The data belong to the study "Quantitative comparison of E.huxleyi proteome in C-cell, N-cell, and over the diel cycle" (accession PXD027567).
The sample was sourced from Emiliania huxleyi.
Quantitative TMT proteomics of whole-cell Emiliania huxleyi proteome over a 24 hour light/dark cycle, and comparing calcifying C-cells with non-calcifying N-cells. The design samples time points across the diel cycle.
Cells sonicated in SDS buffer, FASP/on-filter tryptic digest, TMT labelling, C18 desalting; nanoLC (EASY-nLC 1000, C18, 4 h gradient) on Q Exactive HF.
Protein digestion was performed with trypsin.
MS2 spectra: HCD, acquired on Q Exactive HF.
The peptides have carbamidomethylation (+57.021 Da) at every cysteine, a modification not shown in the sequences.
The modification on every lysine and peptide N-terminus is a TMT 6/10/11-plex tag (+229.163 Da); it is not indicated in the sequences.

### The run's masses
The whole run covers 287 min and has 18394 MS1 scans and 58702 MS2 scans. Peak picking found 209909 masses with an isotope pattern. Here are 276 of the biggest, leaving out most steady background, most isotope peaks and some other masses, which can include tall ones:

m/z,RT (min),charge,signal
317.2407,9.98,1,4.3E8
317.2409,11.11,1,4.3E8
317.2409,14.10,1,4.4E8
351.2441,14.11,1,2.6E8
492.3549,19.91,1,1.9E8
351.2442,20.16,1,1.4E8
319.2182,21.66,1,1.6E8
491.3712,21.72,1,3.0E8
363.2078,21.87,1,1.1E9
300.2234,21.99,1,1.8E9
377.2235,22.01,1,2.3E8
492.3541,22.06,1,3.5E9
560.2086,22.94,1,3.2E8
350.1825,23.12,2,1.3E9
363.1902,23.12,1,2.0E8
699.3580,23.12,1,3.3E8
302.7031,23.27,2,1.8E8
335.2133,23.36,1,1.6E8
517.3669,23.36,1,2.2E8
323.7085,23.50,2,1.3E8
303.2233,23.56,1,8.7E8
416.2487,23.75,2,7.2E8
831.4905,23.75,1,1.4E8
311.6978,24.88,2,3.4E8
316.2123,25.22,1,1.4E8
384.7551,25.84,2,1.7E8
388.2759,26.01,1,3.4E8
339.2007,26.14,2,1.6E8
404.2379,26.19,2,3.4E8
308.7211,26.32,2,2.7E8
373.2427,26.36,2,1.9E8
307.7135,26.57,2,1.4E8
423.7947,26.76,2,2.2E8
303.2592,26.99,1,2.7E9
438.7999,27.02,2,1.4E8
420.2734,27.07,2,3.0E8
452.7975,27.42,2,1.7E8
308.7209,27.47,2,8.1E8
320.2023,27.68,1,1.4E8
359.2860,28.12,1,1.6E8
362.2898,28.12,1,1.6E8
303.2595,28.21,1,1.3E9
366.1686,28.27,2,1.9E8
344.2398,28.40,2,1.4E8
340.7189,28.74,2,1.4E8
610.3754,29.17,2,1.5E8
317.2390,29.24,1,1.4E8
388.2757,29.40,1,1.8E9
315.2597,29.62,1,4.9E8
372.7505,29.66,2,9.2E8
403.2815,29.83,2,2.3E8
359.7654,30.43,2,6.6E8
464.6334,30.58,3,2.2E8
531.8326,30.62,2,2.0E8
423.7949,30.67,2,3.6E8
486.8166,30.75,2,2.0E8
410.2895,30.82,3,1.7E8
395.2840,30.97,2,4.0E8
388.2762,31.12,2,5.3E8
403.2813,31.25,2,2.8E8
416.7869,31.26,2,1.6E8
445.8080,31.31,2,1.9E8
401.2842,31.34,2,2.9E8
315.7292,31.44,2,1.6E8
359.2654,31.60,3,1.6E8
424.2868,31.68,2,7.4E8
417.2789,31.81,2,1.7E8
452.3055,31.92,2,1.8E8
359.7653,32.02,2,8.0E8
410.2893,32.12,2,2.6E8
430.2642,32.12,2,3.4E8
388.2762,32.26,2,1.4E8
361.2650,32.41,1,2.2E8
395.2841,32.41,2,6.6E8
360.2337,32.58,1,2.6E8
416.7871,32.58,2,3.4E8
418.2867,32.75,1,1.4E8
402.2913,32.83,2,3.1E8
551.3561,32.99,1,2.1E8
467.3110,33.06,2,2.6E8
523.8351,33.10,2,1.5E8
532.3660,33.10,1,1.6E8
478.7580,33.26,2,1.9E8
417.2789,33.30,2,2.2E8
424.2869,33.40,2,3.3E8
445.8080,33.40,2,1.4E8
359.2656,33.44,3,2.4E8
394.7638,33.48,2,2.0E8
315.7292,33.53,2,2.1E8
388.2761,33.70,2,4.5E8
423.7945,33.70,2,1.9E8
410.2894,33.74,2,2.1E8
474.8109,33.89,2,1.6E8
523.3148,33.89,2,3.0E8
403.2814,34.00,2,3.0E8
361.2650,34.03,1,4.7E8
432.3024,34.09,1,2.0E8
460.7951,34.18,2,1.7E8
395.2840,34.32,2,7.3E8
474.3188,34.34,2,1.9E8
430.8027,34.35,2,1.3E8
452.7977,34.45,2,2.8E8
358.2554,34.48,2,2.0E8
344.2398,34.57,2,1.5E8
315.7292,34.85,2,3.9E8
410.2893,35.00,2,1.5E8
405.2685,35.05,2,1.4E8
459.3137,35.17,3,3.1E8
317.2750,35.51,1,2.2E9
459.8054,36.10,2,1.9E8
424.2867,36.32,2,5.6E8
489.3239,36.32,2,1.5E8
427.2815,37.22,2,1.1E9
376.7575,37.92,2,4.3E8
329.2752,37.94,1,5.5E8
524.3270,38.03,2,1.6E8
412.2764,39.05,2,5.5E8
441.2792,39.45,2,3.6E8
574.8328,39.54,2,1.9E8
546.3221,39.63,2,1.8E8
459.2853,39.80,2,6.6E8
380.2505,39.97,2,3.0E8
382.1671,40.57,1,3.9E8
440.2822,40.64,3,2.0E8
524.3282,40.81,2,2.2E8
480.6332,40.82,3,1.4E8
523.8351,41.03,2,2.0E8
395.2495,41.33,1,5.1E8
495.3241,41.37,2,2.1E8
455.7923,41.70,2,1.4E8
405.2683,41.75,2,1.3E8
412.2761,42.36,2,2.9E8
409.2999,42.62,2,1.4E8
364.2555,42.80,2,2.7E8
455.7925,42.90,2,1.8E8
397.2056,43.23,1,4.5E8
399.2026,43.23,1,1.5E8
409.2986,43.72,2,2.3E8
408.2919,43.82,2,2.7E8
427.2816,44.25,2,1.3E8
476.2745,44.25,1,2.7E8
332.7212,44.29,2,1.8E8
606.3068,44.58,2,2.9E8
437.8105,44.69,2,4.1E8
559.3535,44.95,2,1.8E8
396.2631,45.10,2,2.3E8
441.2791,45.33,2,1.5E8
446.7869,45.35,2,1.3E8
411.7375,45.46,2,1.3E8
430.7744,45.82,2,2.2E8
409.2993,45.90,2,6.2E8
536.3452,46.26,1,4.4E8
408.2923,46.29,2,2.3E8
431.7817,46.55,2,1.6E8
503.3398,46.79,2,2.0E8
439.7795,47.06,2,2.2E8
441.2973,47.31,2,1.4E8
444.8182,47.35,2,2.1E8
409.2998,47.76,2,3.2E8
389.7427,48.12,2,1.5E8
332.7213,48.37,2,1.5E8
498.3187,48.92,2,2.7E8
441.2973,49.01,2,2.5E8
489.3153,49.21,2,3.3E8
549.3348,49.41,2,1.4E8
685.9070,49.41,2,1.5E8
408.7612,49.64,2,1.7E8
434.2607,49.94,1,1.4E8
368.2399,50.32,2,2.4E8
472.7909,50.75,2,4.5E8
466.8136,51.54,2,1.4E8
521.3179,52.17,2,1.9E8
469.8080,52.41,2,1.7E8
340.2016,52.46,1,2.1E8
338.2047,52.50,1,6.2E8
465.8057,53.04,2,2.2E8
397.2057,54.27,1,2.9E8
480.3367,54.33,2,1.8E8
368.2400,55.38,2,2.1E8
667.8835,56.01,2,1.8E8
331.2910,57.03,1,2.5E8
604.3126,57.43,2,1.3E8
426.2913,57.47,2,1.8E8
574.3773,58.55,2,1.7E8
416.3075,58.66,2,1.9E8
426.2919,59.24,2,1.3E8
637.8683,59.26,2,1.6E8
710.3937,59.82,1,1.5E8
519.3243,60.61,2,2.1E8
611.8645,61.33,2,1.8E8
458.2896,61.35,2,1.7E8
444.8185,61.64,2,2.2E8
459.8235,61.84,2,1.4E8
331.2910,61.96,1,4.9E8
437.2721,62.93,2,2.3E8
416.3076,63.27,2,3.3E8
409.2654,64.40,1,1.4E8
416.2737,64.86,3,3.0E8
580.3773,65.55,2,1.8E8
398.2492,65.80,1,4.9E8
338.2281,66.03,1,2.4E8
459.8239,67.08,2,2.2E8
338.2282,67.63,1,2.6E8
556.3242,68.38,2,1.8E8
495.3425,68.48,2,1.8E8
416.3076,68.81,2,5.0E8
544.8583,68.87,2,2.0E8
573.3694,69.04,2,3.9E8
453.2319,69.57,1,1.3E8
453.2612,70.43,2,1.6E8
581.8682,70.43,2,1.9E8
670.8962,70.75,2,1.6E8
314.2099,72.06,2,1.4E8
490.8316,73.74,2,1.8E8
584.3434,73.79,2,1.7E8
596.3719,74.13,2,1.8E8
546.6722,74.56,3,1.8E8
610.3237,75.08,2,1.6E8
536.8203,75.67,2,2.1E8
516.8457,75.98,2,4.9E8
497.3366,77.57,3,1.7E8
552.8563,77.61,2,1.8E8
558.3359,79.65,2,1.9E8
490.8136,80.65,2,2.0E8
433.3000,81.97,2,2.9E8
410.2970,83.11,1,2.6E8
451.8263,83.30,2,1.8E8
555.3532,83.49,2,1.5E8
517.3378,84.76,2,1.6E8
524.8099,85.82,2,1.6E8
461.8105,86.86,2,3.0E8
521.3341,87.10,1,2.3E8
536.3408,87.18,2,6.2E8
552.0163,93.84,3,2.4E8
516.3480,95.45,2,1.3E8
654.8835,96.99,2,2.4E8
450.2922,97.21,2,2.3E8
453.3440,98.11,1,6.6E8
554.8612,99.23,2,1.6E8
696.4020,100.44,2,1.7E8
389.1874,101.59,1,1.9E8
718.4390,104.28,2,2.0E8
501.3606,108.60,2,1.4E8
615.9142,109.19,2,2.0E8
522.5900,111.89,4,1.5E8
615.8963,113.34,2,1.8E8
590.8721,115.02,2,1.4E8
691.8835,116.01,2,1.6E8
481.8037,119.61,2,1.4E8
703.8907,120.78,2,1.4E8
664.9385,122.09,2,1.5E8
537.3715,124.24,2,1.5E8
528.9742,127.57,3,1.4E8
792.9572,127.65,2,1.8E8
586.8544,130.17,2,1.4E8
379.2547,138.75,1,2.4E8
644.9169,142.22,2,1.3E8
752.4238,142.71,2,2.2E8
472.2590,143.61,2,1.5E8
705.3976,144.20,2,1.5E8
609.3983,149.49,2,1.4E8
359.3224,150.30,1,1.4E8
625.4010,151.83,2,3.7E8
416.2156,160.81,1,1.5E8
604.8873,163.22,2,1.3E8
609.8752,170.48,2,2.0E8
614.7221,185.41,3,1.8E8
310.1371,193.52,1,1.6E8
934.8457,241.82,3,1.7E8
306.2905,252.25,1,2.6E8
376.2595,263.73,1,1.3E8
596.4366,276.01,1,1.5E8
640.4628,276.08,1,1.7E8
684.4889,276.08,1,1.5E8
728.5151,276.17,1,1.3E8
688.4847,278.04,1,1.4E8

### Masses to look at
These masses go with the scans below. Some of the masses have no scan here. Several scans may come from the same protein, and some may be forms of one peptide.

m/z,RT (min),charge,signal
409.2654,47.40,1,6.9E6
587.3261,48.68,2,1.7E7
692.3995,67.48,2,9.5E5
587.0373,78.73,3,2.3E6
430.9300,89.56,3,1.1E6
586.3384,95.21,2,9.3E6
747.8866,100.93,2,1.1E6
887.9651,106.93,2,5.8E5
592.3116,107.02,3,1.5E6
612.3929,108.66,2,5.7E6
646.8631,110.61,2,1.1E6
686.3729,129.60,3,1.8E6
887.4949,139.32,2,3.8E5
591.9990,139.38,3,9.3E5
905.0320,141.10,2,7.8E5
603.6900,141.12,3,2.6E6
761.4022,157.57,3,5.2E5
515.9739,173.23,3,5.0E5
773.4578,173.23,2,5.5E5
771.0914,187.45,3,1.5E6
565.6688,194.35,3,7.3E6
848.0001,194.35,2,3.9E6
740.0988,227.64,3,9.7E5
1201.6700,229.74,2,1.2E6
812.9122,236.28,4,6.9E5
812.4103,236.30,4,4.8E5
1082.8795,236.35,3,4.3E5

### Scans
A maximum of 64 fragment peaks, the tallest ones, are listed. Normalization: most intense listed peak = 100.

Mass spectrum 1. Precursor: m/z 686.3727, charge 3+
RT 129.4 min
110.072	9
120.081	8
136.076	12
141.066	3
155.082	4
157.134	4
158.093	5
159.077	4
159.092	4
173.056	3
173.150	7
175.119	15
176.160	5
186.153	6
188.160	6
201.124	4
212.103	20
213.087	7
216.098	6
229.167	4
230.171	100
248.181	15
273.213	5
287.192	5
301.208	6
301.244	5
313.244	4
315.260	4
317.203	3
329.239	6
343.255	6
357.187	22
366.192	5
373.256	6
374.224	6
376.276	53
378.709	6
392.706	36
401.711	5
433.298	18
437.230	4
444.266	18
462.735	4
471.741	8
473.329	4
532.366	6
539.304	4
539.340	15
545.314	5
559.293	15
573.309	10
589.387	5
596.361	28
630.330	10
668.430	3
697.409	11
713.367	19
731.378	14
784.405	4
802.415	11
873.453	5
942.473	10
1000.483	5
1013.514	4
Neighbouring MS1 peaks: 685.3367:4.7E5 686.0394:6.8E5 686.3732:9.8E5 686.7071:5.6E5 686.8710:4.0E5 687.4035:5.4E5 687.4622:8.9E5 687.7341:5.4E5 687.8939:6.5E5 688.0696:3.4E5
Peptide call: VDDATAASAISQTGYK selected as M+1
Estimated confidence: secure
Assigned peaks: imm Y (136.076) | cleaved tag (230.171) | a1 (301.244) | b1 (329.239) | y1 (376.276) | b2 (444.266) | y2 (539.340) | b3 (559.293) | y3 (596.361) | b4 (630.330) | y4 (697.409) | b5-H2O (713.367) | b5 (731.378) | b6-H2O (784.405) | b6 (802.415) | b7 (873.453) | b8-H2O (942.473) | b9-H2O (1013.514)

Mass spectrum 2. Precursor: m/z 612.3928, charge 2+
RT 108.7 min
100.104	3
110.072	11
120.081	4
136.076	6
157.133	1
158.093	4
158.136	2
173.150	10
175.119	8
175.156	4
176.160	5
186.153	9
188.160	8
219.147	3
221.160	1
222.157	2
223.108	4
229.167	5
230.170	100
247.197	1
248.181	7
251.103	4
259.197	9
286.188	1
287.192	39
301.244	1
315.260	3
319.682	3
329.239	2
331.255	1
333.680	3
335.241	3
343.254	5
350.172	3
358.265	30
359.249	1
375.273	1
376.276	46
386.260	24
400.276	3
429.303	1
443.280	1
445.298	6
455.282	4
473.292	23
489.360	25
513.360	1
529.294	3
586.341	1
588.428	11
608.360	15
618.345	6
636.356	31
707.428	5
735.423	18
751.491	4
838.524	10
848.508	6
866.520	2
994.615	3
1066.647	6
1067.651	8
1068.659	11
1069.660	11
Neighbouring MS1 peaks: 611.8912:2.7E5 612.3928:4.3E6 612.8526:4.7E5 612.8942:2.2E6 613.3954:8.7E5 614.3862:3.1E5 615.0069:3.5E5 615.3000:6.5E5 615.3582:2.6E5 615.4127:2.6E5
Peptide call: GVSYVLK
Estimated confidence: secure
Assigned peaks: imm Y (136.076) | int. SY-CO (223.108) | cleaved tag (230.170) | int. SY (251.103) | a1 (259.197) | b1 (287.192) | int. VSY (350.172) | a2 (358.265) | y1-NH3 (359.249) | y1 (376.276) | b2 (386.260) | a3 (445.298) | b3-H2O (455.282) | b3 (473.292) | y2 (489.360) | y3 (588.428) | a4 (608.360) | b4-H2O (618.345) | b4 (636.356) | a5 (707.428) | b5 (735.423) | y4 (751.491) | y5 (838.524) | b6 (848.508)

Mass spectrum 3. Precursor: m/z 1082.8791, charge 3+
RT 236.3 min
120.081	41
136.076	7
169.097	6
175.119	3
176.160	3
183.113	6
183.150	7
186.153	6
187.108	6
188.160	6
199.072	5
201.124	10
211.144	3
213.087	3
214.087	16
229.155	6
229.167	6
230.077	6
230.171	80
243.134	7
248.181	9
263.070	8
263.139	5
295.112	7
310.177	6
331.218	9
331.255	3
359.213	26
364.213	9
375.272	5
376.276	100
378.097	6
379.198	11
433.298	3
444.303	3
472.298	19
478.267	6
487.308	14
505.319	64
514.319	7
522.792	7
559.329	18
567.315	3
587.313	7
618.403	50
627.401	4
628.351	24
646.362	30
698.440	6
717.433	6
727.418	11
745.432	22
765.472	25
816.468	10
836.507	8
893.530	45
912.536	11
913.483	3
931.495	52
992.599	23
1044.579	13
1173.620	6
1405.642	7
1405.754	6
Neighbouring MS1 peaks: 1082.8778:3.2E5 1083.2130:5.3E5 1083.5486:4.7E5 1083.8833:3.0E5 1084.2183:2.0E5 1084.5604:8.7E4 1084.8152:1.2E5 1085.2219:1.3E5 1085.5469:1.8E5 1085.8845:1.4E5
Peptide call: ELSSVADLEAFM[+15.9949]DDNDASVVGAFLEK
Estimated confidence: secure
Assigned peaks: imm F (120.081) | int. SV-H2O (169.097) | int. LS-H2O (183.113) | int. SV (187.108) | int. LS (201.124) | int. DN (230.077) | cleaved tag (230.171) | int. LE (243.134) | int. M[+15.9949]D (263.070) | int. FM[+15.9949] (295.112) | a1 (331.218) | b1 (359.213) | y1 (376.276) | int. M[+15.9949]DD (378.097) | a2 (444.303) | b2 (472.298) | y2-H2O (487.308) | y2 (505.319) | b3 (559.329) | y3 (618.403) | b4-H2O (628.351) | b4 (646.362) | a5 (717.433) | b5-H2O (727.418) | b5 (745.432) | y4 (765.472) | b6 (816.468) | y5 (836.507) | y6 (893.530) | b7-H2O (913.483) | b7 (931.495) | y7 (992.599) | b8 (1044.579) | b9 (1173.620)

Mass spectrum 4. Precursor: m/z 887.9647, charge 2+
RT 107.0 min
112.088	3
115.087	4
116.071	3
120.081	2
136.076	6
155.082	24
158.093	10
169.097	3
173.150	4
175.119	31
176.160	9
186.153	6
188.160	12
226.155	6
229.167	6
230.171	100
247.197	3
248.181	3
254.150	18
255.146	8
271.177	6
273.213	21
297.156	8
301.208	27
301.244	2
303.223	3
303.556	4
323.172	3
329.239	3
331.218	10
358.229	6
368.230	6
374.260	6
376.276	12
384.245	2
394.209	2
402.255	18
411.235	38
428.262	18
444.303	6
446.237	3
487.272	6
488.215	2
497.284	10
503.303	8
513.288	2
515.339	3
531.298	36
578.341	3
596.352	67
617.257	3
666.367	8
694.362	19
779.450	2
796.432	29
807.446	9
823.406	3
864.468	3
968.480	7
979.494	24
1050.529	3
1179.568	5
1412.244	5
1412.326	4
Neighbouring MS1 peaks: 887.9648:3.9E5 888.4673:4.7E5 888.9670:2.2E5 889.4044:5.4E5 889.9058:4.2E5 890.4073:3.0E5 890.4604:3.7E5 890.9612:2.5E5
Peptide call: ATEYLGDAEPAPGVR
Estimated confidence: secure
Assigned peaks: imm R-NH3 (112.088) | imm Y (136.076) | int. PG (155.082) | y1-NH3 (158.093) | int. PA (169.097) | y1 (175.119) | cleaved tag (230.171) | int. PGV (254.150) | a1 (273.213) | b1 (301.208) | int. PAPG (323.172) | a2 (374.260) | b2-H2O (384.245) | b2 (402.255) | y4-NH3 (411.235) | y4 (428.262) | a3 (503.303) | b3-H2O (513.288) | b3 (531.298) | y6 (596.352) | a4 (666.367) | b4 (694.362) | a5 (779.450) | y8 (796.432) | b5 (807.446) | b6 (864.468) | y10 (968.480) | b7 (979.494) | b8 (1050.529) | b9 (1179.568)

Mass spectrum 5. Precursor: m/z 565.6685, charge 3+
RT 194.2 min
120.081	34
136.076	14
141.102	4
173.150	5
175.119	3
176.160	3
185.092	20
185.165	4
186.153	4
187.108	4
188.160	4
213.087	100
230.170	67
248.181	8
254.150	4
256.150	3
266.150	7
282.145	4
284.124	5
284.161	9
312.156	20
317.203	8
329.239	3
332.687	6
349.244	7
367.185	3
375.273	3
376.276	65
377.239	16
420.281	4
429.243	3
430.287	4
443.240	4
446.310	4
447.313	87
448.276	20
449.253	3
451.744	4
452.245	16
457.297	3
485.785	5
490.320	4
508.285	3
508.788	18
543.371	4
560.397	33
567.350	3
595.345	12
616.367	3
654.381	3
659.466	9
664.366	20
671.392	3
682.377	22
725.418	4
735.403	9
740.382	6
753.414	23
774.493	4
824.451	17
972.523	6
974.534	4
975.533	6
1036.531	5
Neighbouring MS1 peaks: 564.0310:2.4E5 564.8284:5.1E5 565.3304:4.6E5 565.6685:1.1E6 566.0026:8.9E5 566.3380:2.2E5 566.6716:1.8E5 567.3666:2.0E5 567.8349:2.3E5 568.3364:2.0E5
Peptide call: FAFSAAPDVLAK
Estimated confidence: secure
Assigned peaks: imm F (120.081) | int. PD-CO (185.092) | int. PD (213.087) | cleaved tag (230.170) | int. APD (284.124) | int. PDV (312.156) | a1 (349.244) | y1 (376.276) | b1 (377.239) | a2 (420.281) | y2-NH3 (430.287) | y2 (447.313) | b2 (448.276) | y3-NH3 (543.371) | y3 (560.397) | a3 (567.350) | b3 (595.345) | a4 (654.381) | y4 (659.466) | b4-H2O (664.366) | b4 (682.377) | a5 (725.418) | b5-H2O (735.403) | b5 (753.414) | y5 (774.493) | b6 (824.451) | b8 (1036.531)

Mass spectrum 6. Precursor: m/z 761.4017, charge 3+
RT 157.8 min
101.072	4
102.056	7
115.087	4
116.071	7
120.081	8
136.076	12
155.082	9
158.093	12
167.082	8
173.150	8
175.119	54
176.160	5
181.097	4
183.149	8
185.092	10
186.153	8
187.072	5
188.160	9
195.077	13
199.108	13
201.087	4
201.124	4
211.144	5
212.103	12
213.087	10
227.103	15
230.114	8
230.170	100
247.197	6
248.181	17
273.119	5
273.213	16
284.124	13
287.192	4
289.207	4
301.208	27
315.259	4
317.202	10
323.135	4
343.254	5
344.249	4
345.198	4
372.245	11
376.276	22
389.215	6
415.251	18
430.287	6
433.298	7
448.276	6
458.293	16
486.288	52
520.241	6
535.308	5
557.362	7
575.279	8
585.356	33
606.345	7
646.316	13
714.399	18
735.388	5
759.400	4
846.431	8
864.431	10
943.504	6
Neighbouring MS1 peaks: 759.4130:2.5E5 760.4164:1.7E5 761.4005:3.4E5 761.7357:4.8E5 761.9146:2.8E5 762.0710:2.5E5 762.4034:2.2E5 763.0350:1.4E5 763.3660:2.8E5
Peptide call: ANAVETQPEGPLSIAGEVDR
Estimated confidence: secure
Assigned peaks: imm Q (101.072) | imm E (102.056) | y1-NH3 (158.093) | y1 (175.119) | cleaved tag (230.170) | y2-NH3 (273.119) | a1 (273.213) | int. PEG (284.124) | b1 (301.208) | y3 (389.215) | b2 (415.251) | a3 (458.293) | b3 (486.288) | a4 (557.362) | y5 (575.279) | b4 (585.356) | y6 (646.316) | b5 (714.399) | y7 (759.400) | y8 (846.431) | b7 (943.504)

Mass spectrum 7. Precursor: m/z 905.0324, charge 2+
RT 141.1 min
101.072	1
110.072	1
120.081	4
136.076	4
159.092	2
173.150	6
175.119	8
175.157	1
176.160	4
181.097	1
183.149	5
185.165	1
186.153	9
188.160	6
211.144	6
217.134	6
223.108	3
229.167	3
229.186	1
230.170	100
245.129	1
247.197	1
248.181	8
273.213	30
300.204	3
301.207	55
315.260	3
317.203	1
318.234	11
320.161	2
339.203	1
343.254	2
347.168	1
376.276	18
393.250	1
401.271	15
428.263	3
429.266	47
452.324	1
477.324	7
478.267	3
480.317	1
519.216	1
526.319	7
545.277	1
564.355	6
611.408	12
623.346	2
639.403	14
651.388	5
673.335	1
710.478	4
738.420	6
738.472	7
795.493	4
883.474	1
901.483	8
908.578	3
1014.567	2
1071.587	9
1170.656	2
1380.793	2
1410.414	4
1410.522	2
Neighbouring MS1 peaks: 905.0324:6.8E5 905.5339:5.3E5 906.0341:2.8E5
Peptide call: AQPLVGLYSSSTK
Estimated confidence: secure
Assigned peaks: imm Q (101.072) | imm Y (136.076) | int. PL-CO (183.149) | int. PL (211.144) | cleaved tag (230.170) | a1 (273.213) | b1 (301.207) | int. QPL (339.203) | y1 (376.276) | a2 (401.271) | b2 (429.266) | y2 (477.324) | int. PLVGL (480.317) | b3 (526.319) | y3 (564.355) | a4 (611.408) | b4 (639.403) | y4 (651.388) | a5 (710.478) | y5 (738.420) | b5 (738.472) | b6 (795.493) | y6-H2O (883.474) | y6 (901.483) | b7 (908.578) | y7 (1014.567) | y8 (1071.587) | y9 (1170.656) | y11 (1380.793)

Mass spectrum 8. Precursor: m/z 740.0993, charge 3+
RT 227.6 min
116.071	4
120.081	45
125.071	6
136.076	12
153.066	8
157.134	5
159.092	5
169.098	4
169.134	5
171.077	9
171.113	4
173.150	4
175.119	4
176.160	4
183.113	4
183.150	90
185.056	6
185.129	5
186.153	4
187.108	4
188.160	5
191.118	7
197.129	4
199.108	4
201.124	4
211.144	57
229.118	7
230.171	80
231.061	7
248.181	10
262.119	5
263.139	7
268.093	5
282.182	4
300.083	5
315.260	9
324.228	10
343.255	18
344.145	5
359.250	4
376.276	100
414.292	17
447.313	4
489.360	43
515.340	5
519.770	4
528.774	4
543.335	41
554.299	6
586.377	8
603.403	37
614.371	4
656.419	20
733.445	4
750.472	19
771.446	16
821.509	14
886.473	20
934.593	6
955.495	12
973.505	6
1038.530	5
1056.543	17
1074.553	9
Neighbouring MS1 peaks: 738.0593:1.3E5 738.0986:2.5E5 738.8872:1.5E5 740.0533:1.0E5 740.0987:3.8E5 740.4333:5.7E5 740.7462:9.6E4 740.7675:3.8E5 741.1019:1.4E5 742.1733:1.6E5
Peptide call: LAELDDSTPIIAFNLK
Estimated confidence: secure
Assigned peaks: imm F (120.081) | int. IA-CO (157.134) | int. TP-CO (171.113) | int. PI-CO (183.150) | int. IA (185.129) | int. TP (199.108) | int. LD-CO (201.124) | int. PI (211.144) | int. LD (229.118) | cleaved tag (230.171) | int. DD (231.061) | int. FN (262.119) | a1 (315.260) | int. PII (324.228) | b1 (343.255) | int. LDD (344.145) | y1-NH3 (359.250) | y1 (376.276) | b2 (414.292) | y2 (489.360) | a3 (515.340) | b3 (543.335) | y3-NH3 (586.377) | y3 (603.403) | b4 (656.419) | y4-NH3 (733.445) | y4 (750.472) | b5 (771.446) | y5 (821.509) | b6 (886.473) | y6 (934.593) | b7-H2O (955.495) | b7 (973.505) | b8-H2O (1056.543) | b8 (1074.553)

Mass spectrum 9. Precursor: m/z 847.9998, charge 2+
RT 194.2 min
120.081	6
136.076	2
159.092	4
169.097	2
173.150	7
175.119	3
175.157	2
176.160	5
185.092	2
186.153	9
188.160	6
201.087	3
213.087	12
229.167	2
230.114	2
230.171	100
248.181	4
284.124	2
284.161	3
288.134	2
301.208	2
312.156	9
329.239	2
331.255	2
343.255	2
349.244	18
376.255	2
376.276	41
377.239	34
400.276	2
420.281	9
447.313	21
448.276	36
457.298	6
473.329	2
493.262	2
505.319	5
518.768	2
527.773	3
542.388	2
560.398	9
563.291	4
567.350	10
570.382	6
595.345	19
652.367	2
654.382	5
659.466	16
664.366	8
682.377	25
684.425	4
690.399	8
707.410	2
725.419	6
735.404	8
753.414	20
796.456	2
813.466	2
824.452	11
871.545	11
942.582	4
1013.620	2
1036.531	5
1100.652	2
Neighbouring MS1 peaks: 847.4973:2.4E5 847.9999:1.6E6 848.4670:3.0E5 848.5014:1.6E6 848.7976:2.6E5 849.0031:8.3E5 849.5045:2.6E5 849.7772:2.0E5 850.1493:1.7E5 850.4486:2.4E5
Same neutral mass as scan 5, at another charge and at about the same time. The peaks in common include that scan's b4, b5, b6, b8, y1, y2, y3 and y4.
Peptide call: FAFSAAPDVLAK
Estimated confidence: secure
Assigned peaks: imm F (120.081) | int. AP (169.097) | int. PD-CO (185.092) | int. PD (213.087) | int. SAA (230.114) | cleaved tag (230.171) | int. APD (284.124) | int. PDV (312.156) | a1 (349.244) | y1 (376.276) | b1 (377.239) | a2 (420.281) | y2 (447.313) | b2 (448.276) | y3-H2O (542.388) | y3 (560.398) | a3 (567.350) | b3 (595.345) | a4 (654.382) | y4 (659.466) | b4-H2O (664.366) | b4 (682.377) | a5 (725.419) | b5-H2O (735.404) | b5 (753.414) | a6 (796.456) | b6 (824.452) | y6 (871.545) | y7 (942.582) | y8 (1013.620) | b8 (1036.531) | y9 (1100.652)

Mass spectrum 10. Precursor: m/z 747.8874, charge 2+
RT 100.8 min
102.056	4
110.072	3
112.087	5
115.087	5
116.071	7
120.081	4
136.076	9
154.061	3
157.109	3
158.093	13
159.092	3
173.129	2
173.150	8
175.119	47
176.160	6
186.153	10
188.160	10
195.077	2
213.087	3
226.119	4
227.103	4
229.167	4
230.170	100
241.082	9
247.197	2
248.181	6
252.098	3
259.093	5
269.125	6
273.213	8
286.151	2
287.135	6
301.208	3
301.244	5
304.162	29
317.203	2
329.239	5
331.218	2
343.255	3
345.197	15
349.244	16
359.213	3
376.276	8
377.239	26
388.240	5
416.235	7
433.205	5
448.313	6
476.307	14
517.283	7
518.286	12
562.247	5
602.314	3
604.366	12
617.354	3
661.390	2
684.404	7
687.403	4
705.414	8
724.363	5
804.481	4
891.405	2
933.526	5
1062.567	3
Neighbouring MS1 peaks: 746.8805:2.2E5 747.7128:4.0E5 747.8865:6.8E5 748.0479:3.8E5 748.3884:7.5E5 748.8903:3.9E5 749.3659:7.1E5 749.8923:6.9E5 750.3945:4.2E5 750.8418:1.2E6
Peptide call: FVQTVEEEER
Estimated confidence: secure
Assigned peaks: imm E (102.056) | imm R-NH3 (112.087) | imm F (120.081) | y1-H2O (157.109) | y1-NH3 (158.093) | y1 (175.119) | cleaved tag (230.170) | y2-H2O (286.151) | y2-NH3 (287.135) | y2 (304.162) | a1 (349.244) | b1 (377.239) | y3 (433.205) | a2 (448.313) | b2 (476.307) | y4 (562.247) | b3 (604.366) | b4-H2O (687.403) | b4 (705.414) | b5 (804.481) | y7 (891.405) | b6 (933.526) | b7 (1062.567)

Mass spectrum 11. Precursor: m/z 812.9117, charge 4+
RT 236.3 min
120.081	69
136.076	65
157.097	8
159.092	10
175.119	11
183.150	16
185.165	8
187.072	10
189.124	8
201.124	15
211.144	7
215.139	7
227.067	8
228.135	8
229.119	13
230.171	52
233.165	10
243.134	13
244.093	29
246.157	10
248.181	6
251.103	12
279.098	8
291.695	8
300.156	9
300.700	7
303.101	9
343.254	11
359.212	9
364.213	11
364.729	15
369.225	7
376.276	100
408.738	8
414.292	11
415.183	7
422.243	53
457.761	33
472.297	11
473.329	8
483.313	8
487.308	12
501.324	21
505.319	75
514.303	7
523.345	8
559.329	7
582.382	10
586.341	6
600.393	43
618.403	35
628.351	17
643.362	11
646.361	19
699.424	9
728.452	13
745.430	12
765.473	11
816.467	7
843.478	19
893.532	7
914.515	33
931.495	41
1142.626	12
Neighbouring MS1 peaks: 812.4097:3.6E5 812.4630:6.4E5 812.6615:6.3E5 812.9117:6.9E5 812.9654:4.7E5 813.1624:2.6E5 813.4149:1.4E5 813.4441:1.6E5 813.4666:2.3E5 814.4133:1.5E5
Peptide call: ELSSVADLEAFM[+15.9949]DDNDASVVGAFLEK selected as M+2
Estimated confidence: probable
Assigned peaks: imm F (120.081) | int. VG (157.097) | int. AD (187.072) | int. LS (201.124) | int. LE-CO (215.139) | int. VGA (228.135) | int. DL (229.119) | cleaved tag (230.171) | int. LE (243.134) | int. ADL (300.156) | y3-H2O++ (300.700) | b1 (359.212) | y1 (376.276) | b2 (472.297) | y2-H2O (487.308) | y2 (505.319) | b3 (559.329) | y3-H2O (600.393) | y3 (618.403) | b4-H2O (628.351) | b4 (646.361) | b5 (745.430) | y4 (765.473) | b6 (816.467) | y6 (893.532) | b7 (931.495)

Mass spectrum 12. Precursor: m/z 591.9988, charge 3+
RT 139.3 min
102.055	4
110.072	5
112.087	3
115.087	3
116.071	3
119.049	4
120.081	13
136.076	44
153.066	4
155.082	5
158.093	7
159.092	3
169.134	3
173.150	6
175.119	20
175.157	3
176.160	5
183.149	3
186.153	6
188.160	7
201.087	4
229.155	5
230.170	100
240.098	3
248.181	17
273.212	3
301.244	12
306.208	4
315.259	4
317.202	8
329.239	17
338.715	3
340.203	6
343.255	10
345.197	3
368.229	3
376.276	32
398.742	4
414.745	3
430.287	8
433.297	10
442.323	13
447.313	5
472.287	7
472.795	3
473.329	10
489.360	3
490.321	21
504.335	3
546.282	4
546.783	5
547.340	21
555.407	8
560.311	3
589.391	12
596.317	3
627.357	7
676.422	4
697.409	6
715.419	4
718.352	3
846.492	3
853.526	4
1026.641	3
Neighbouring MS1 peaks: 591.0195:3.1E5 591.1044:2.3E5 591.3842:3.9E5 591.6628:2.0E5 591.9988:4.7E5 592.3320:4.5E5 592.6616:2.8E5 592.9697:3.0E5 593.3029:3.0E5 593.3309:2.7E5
Peptide call: LFVSSTAEYGGGK
Estimated confidence: probable
Assigned peaks: imm E (102.055) | imm F (120.081) | imm Y (136.076) | cleaved tag (230.170) | a1 (315.259) | b1 (343.255) | y1 (376.276) | y2 (433.297) | b2 (490.321) | y4 (547.340) | b3 (589.391) | b4 (676.422) | b6-H2O (846.492)

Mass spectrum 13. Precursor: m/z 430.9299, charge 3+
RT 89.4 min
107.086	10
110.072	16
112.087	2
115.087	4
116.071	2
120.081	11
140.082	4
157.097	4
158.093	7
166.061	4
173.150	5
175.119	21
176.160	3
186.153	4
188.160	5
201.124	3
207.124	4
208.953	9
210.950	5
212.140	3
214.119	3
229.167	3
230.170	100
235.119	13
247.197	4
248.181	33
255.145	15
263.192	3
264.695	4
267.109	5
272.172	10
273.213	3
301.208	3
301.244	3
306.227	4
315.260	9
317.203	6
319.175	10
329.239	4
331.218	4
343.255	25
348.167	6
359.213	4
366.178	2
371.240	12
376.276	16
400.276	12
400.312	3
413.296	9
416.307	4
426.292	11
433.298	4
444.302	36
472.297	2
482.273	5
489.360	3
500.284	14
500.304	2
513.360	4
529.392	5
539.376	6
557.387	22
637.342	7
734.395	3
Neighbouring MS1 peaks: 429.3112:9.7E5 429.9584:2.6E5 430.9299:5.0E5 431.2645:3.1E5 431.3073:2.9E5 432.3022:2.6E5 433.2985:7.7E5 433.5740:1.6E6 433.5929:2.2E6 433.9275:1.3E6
Peptide call: LTIPHEVPR
Estimated confidence: secure
Assigned peaks: imm H (110.072) | imm R-NH3 (112.087) | y1-NH3 (158.093) | y1 (175.119) | int. PH-CO (207.124) | cleaved tag (230.170) | int. PH (235.119) | y2-NH3 (255.145) | int. HE (267.109) | y2 (272.172) | a1 (315.260) | y5++ (319.175) | b1 (343.255) | int. HEV-H2O (348.167) | int. HEV (366.178) | y3 (371.240) | a2 (416.307) | b2-H2O (426.292) | b2 (444.302) | y4-H2O (482.273) | y4 (500.284) | a3 (529.392) | b3-H2O (539.376) | b3 (557.387) | y5 (637.342) | y6 (734.395)

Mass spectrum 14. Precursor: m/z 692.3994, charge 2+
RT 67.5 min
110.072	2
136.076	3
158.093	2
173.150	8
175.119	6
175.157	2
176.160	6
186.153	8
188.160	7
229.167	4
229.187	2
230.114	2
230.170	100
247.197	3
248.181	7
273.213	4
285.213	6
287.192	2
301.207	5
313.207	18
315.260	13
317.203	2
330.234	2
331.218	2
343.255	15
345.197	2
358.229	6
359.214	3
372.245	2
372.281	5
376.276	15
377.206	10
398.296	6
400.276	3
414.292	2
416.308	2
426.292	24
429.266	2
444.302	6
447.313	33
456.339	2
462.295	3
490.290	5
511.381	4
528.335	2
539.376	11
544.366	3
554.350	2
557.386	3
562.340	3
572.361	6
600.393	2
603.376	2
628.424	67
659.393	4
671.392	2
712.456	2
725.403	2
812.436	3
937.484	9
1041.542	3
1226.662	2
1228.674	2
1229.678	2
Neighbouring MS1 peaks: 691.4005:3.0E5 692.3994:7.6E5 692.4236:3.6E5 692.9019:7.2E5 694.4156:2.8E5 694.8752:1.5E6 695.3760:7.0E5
Peptide call: LTQSYDAK
Estimated confidence: secure
Assigned peaks: imm Y (136.076) | cleaved tag (230.170) | a1 (315.260) | b1 (343.255) | y1 (376.276) | a2 (416.308) | b2-H2O (426.292) | b2 (444.302) | y2 (447.313) | a3 (544.366) | b3-H2O (554.350) | y3 (562.340) | b3 (572.361) | b4 (659.393) | y4 (725.403) | y5 (812.436) | b6 (937.484) | y7 (1041.542)

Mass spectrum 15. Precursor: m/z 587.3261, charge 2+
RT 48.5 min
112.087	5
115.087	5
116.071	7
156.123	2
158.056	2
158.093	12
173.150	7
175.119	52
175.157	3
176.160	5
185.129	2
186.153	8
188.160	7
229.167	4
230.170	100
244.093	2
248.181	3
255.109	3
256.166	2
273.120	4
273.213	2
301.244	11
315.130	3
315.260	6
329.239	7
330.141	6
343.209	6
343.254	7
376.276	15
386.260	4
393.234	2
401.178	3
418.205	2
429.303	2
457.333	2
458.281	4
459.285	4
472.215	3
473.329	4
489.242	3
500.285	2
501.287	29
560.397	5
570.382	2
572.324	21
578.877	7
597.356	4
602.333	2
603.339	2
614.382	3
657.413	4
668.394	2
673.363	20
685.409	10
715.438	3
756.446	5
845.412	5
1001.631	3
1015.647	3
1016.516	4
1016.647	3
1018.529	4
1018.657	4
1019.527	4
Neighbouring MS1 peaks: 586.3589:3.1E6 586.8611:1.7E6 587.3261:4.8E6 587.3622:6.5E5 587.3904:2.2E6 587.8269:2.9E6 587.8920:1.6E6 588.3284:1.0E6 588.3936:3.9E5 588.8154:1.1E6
Peptide call: VGDAIAAGDR
Estimated confidence: secure
Assigned peaks: imm R-NH3 (112.087) | y1-NH3 (158.093) | y1 (175.119) | int. AI (185.129) | cleaved tag (230.170) | int. GDA (244.093) | int. AIA (256.166) | y2-NH3 (273.120) | a1 (301.244) | int. AAGD (315.130) | b1 (329.239) | y3-NH3 (330.141) | b2 (386.260) | y4-NH3 (401.178) | y4 (418.205) | y5-NH3 (472.215) | y5 (489.242) | b3 (501.287) | b4 (572.324) | a5 (657.413) | y7 (673.363) | b5 (685.409) | b6 (756.446) | y9 (845.412)

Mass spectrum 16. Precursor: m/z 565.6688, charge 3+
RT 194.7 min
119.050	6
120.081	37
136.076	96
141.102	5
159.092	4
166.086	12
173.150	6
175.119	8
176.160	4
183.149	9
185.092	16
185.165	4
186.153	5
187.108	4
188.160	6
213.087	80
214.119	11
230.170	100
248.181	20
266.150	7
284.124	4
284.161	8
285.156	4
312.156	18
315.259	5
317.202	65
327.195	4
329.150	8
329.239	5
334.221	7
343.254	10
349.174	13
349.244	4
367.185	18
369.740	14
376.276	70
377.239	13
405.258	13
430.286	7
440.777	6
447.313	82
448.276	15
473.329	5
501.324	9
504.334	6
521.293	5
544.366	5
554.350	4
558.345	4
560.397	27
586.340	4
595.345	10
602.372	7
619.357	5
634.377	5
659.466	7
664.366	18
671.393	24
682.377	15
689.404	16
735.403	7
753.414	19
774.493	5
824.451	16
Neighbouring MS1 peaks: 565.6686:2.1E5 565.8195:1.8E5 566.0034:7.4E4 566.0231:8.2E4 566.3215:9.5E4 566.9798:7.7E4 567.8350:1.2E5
Same neutral mass as scan 9, at another charge and at about the same time. Shared peaks include scan 9's b3, b4, b5, b6, y1, y2, y3 and y4.
Peptide call: FAFSAAPDVLAK
Estimated confidence: secure
Assigned peaks: imm F (120.081) | cleaved tag (230.170) | int. APD (284.124) | int. PDV (312.156) | a1 (349.244) | y1 (376.276) | b1 (377.239) | y2-NH3 (430.286) | y2 (447.313) | b2 (448.276) | y3 (560.397) | b3 (595.345) | y4 (659.466) | b4-H2O (664.366) | b4 (682.377) | b5-H2O (735.403) | b5 (753.414) | y5 (774.493) | b6 (824.451)

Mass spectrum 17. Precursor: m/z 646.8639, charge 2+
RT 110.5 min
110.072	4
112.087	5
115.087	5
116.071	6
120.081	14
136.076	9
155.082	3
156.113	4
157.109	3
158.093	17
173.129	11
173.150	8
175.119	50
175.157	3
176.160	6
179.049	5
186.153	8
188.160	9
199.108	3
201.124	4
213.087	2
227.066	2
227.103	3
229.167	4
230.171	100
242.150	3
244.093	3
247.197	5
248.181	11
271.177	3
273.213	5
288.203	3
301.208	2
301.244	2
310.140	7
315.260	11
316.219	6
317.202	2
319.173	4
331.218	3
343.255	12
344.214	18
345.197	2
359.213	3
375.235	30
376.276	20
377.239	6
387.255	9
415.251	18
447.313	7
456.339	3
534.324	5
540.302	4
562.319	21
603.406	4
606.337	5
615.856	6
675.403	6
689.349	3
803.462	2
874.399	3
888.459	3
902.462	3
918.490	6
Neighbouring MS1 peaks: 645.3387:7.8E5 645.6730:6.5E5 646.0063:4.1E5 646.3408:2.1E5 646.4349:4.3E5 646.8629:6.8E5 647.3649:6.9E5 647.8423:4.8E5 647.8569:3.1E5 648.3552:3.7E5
Peptide call: NAFLQDSLR
Estimated confidence: secure
Assigned peaks: imm R-NH3 (112.087) | imm F (120.081) | y1-H2O (157.109) | y1-NH3 (158.093) | y1 (175.119) | cleaved tag (230.171) | y2-NH3 (271.177) | y2 (288.203) | a1 (316.219) | b1 (344.214) | y3 (375.235) | a2 (387.255) | b2 (415.251) | a3 (534.324) | b3 (562.319) | b4 (675.403) | b5 (803.462) | b6 (918.490)

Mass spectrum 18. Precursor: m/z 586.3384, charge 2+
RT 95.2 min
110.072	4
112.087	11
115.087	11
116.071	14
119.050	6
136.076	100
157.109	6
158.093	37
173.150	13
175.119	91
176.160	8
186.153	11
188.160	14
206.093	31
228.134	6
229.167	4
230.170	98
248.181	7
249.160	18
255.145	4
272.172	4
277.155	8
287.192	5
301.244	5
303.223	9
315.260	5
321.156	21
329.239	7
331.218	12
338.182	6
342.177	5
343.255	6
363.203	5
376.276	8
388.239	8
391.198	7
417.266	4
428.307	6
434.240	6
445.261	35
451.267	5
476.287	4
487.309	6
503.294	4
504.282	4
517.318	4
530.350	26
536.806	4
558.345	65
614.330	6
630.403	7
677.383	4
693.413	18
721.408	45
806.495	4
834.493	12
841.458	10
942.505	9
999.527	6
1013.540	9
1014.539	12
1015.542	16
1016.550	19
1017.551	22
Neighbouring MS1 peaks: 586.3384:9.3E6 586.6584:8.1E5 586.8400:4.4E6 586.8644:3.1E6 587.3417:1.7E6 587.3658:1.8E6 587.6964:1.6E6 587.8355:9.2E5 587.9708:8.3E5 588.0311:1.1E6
Peptide call: TGGLYLYR
Estimated confidence: secure
Assigned peaks: imm R-NH3 (112.087) | imm Y (136.076) | y1-H2O (157.109) | y1-NH3 (158.093) | y1 (175.119) | int. GGL (228.134) | cleaved tag (230.170) | int. LY-CO (249.160) | int. LY (277.155) | a1 (303.223) | y2-NH3 (321.156) | b1 (331.218) | y2 (338.182) | b2 (388.239) | int. GGLY (391.198) | a3 (417.266) | y3-NH3 (434.240) | b3 (445.261) | y3 (451.267) | a4 (530.350) | b4 (558.345) | y4 (614.330) | a5 (693.413) | b5 (721.408) | a6 (806.495) | b6 (834.493) | y7 (841.458)

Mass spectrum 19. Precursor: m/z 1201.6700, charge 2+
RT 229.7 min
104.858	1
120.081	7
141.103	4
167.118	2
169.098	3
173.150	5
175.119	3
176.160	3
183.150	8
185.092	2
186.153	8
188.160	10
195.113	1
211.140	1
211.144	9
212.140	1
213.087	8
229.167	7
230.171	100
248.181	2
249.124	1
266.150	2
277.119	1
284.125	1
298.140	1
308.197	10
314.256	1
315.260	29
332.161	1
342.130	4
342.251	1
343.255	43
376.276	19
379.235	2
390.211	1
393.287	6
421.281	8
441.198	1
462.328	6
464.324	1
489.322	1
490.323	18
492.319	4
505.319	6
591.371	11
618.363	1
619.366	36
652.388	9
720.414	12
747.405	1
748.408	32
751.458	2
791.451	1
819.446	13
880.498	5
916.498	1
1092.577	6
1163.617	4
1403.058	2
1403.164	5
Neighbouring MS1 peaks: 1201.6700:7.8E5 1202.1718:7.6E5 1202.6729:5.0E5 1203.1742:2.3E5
Peptide call: not identified

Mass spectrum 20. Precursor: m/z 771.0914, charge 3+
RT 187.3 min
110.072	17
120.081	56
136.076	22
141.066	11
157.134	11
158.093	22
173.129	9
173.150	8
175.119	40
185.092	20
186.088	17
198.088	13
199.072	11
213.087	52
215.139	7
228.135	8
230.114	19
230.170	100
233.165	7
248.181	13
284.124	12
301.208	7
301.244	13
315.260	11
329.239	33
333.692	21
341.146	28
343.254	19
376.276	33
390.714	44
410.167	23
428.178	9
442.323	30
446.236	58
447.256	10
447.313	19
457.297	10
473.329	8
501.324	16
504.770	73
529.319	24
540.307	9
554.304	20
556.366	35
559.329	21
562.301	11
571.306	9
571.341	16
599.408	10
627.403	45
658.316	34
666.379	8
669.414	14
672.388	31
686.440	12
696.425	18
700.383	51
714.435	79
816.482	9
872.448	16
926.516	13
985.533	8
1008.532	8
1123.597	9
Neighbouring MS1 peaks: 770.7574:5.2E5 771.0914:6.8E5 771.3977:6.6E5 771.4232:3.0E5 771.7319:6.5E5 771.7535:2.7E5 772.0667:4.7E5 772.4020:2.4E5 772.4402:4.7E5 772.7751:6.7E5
Peptide call: VLNASPDQSIAITLPDAAER selected as M+1
Estimated confidence: secure
Assigned peaks: y1-NH3 (158.093) | y1 (175.119) | cleaved tag (230.170) | int. PDA (284.124) | a1 (301.244) | b1 (329.239) | int. PDQ (341.146) | int. SPDQ (428.178) | b2 (442.323) | y4 (446.236) | b3 (556.366) | a4 (599.408) | b4 (627.403) | y6 (658.316) | a5 (686.440) | b5-H2O (696.425) | b5 (714.435) | y8 (872.448) | b7 (926.516) | y9 (985.533) | b9-H2O (1123.597)

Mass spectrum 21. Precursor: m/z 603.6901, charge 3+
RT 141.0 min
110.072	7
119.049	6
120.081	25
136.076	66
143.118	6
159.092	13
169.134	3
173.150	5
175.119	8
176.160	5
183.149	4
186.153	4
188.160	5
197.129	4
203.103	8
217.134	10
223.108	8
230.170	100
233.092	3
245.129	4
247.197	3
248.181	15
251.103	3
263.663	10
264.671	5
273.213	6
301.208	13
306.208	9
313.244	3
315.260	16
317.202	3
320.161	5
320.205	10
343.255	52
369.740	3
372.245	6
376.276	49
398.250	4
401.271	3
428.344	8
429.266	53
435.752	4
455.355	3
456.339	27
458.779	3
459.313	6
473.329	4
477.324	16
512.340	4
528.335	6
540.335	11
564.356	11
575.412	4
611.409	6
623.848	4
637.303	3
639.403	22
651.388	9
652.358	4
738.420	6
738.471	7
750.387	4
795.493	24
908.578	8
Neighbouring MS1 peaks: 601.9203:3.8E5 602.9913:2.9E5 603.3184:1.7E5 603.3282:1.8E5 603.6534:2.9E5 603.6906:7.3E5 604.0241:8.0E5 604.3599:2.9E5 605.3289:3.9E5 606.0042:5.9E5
The same neutral mass as scan 7, in a different charge state and at about the same time. Shared peaks include scan 7's b5, b6, b7, y1, y2, y3, y4 and y5.
Peptide call: AQPLVGLYSSSTK
Estimated confidence: secure
Assigned peaks: imm Y (136.076) | cleaved tag (230.170) | a1 (273.213) | b1 (301.208) | y1 (376.276) | a2 (401.271) | b2 (429.266) | y2-H2O (459.313) | y2 (477.324) | y3 (564.356) | a4 (611.409) | b4 (639.403) | y4 (651.388) | y5 (738.420) | b5 (738.471) | b6 (795.493) | b7 (908.578)

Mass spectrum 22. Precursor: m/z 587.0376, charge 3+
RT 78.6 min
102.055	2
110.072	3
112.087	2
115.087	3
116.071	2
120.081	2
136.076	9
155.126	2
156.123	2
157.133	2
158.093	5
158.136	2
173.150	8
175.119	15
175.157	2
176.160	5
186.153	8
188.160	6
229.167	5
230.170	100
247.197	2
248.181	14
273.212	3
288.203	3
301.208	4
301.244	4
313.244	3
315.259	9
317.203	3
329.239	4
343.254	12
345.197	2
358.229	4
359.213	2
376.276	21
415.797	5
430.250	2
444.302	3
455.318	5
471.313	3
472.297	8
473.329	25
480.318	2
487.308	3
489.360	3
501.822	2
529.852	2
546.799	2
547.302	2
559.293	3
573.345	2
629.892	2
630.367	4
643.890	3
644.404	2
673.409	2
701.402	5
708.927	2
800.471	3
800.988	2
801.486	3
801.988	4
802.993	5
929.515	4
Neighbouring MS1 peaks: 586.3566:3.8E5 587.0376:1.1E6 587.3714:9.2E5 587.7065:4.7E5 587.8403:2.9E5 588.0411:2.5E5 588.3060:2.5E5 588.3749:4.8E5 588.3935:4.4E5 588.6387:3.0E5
Peptide call: LETGAVEKPK
Estimated confidence: secure
Assigned peaks: imm E (102.055) | cleaved tag (230.170) | a1 (315.259) | b1 (343.254) | y1 (376.276) | y3++ (415.797) | a2 (444.302) | y2-H2O (455.318) | y4-H2O++ (471.313) | b2 (472.297) | y2 (473.329) | y4++ (480.318) | y5++ (529.852) | b3 (573.345) | b4 (630.367) | b8++ (643.890) | y8++ (644.404) | a5 (673.409) | b5 (701.402) | y9++ (708.927) | b6 (800.471) | b7 (929.515)

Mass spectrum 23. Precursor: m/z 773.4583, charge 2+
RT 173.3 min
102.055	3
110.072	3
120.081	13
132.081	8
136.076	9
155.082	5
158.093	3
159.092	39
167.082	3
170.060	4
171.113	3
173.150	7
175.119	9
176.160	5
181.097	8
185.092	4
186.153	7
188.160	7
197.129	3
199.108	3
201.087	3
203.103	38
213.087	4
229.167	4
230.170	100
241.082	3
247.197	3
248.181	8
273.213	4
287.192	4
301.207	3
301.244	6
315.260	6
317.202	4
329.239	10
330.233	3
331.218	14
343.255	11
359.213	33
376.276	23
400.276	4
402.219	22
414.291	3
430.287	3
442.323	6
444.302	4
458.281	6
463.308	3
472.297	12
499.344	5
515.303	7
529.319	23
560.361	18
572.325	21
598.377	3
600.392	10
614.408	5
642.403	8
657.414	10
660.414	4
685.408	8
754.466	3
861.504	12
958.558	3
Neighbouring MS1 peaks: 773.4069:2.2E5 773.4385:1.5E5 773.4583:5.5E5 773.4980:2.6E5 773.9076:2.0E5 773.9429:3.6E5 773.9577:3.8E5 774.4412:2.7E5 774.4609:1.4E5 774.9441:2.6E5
Peptide call: GDLGLPGFPSK
Estimated confidence: secure
Assigned peaks: imm F (120.081) | cleaved tag (230.170) | b1 (287.192) | y1 (376.276) | b2 (402.219) | y2 (463.308) | b3 (515.303) | y3 (560.361) | b4 (572.325) | a5 (657.414) | b5 (685.408) | y6 (861.504)

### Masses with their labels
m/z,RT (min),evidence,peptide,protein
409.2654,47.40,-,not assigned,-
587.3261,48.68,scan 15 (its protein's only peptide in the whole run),VGDAIAAGDR,Lipoyl-binding domain-containing protein (A0A7S3TTQ8) (rests on one peptide)
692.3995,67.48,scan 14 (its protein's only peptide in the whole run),LTQSYDAK,SEC23A (rests on one peptide)
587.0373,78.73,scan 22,LETGAVEKPK,ABC transporter domain-containing protein (A0A7S3X225)
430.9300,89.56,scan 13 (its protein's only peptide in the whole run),LTIPHEVPR,DNA2/NAM7 helicase helicase domain-containing protein (R1EKH5) (rests on one peptide)
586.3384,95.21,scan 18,TGGLYLYR,protein disulfide-isomerase (R1E380)
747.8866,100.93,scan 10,FVQTVEEEER,ABC transporter domain-containing protein (A0A7S3X225)
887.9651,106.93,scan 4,ATEYLGDAEPAPGVR,DUF1995 domain-containing protein (A0A7S3T704)
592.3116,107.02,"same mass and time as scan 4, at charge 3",ATEYLGDAEPAPGVR,DUF1995 domain-containing protein (A0A7S3T704)
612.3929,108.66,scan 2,GVSYVLK,protein disulfide-isomerase (R1E380)
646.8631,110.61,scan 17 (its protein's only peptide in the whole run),NAFLQDSLR,Qc-snare (R1BMQ8) (rests on one peptide)
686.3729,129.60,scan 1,VDDATAASAISQTGYK selected as M+1,DUF1995 domain-containing protein (A0A7S3T704)
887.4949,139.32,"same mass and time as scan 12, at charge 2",LFVSSTAEYGGGK,glucose-6-phosphate 1-epimerase (A0A7S3T4S3)
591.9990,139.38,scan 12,LFVSSTAEYGGGK,glucose-6-phosphate 1-epimerase (A0A7S3T4S3)
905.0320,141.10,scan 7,AQPLVGLYSSSTK,protein disulfide-isomerase (R1E380)
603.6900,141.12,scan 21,AQPLVGLYSSSTK,protein disulfide-isomerase (R1E380)
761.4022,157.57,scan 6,ANAVETQPEGPLSIAGEVDR,glucose-6-phosphate 1-epimerase (A0A7S3T4S3)
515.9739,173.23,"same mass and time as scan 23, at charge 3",GDLGLPGFPSK,DUF1995 domain-containing protein (A0A7S3T704)
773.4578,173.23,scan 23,GDLGLPGFPSK,DUF1995 domain-containing protein (A0A7S3T704)
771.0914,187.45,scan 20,VLNASPDQSIAITLPDAAER selected as M+1,DUF1995 domain-containing protein (A0A7S3T704)
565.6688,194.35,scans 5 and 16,FAFSAAPDVLAK,protein disulfide-isomerase (R1E380)
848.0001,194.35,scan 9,FAFSAAPDVLAK,protein disulfide-isomerase (R1E380)
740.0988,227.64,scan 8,LAELDDSTPIIAFNLK,DUF1995 domain-containing protein (A0A7S3T704)
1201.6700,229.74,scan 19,not assigned,-
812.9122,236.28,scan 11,ELSSVADLEAFM[+15.9949]DDNDASVVGAFLEK selected as M+2,protein disulfide-isomerase (R1E380)
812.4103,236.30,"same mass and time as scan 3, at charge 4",ELSSVADLEAFM[+15.9949]DDNDASVVGAFLEK,protein disulfide-isomerase (R1E380)
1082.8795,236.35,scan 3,ELSSVADLEAFM[+15.9949]DDNDASVVGAFLEK,protein disulfide-isomerase (R1E380)

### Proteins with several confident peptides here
- Scans 1, 4, 8, 20 and 23: 5 peptides of DUF1995 domain-containing protein (EHUX00137_LOCUS33345, A0A7S3T704). These scans cover residues 148-167, 170-184, 237-252, 258-268 and 350-365 of its 385 residues.
- Scans 2, 3, 5, 7, 9, 11, 16, 18 and 21: 5 peptides of protein disulfide-isomerase (EMIHUDRAFT_461019, R1E380). These scans cover residues 58-83, 129-140, 145-152, 187-199 and 221-227 of its 343 residues.
- Scans 6 and 12: 2 peptides of glucose-6-phosphate 1-epimerase (EHUX00137_LOCUS31560, A0A7S3T4S3). These scans cover residues 50-62 and 186-205 of its 299 residues.
- Scans 10 and 22: 2 peptides of ABC transporter domain-containing protein (EHUX00137_LOCUS42370, A0A7S3X225). These scans cover residues 60-69 and 111-120 of its 683 residues.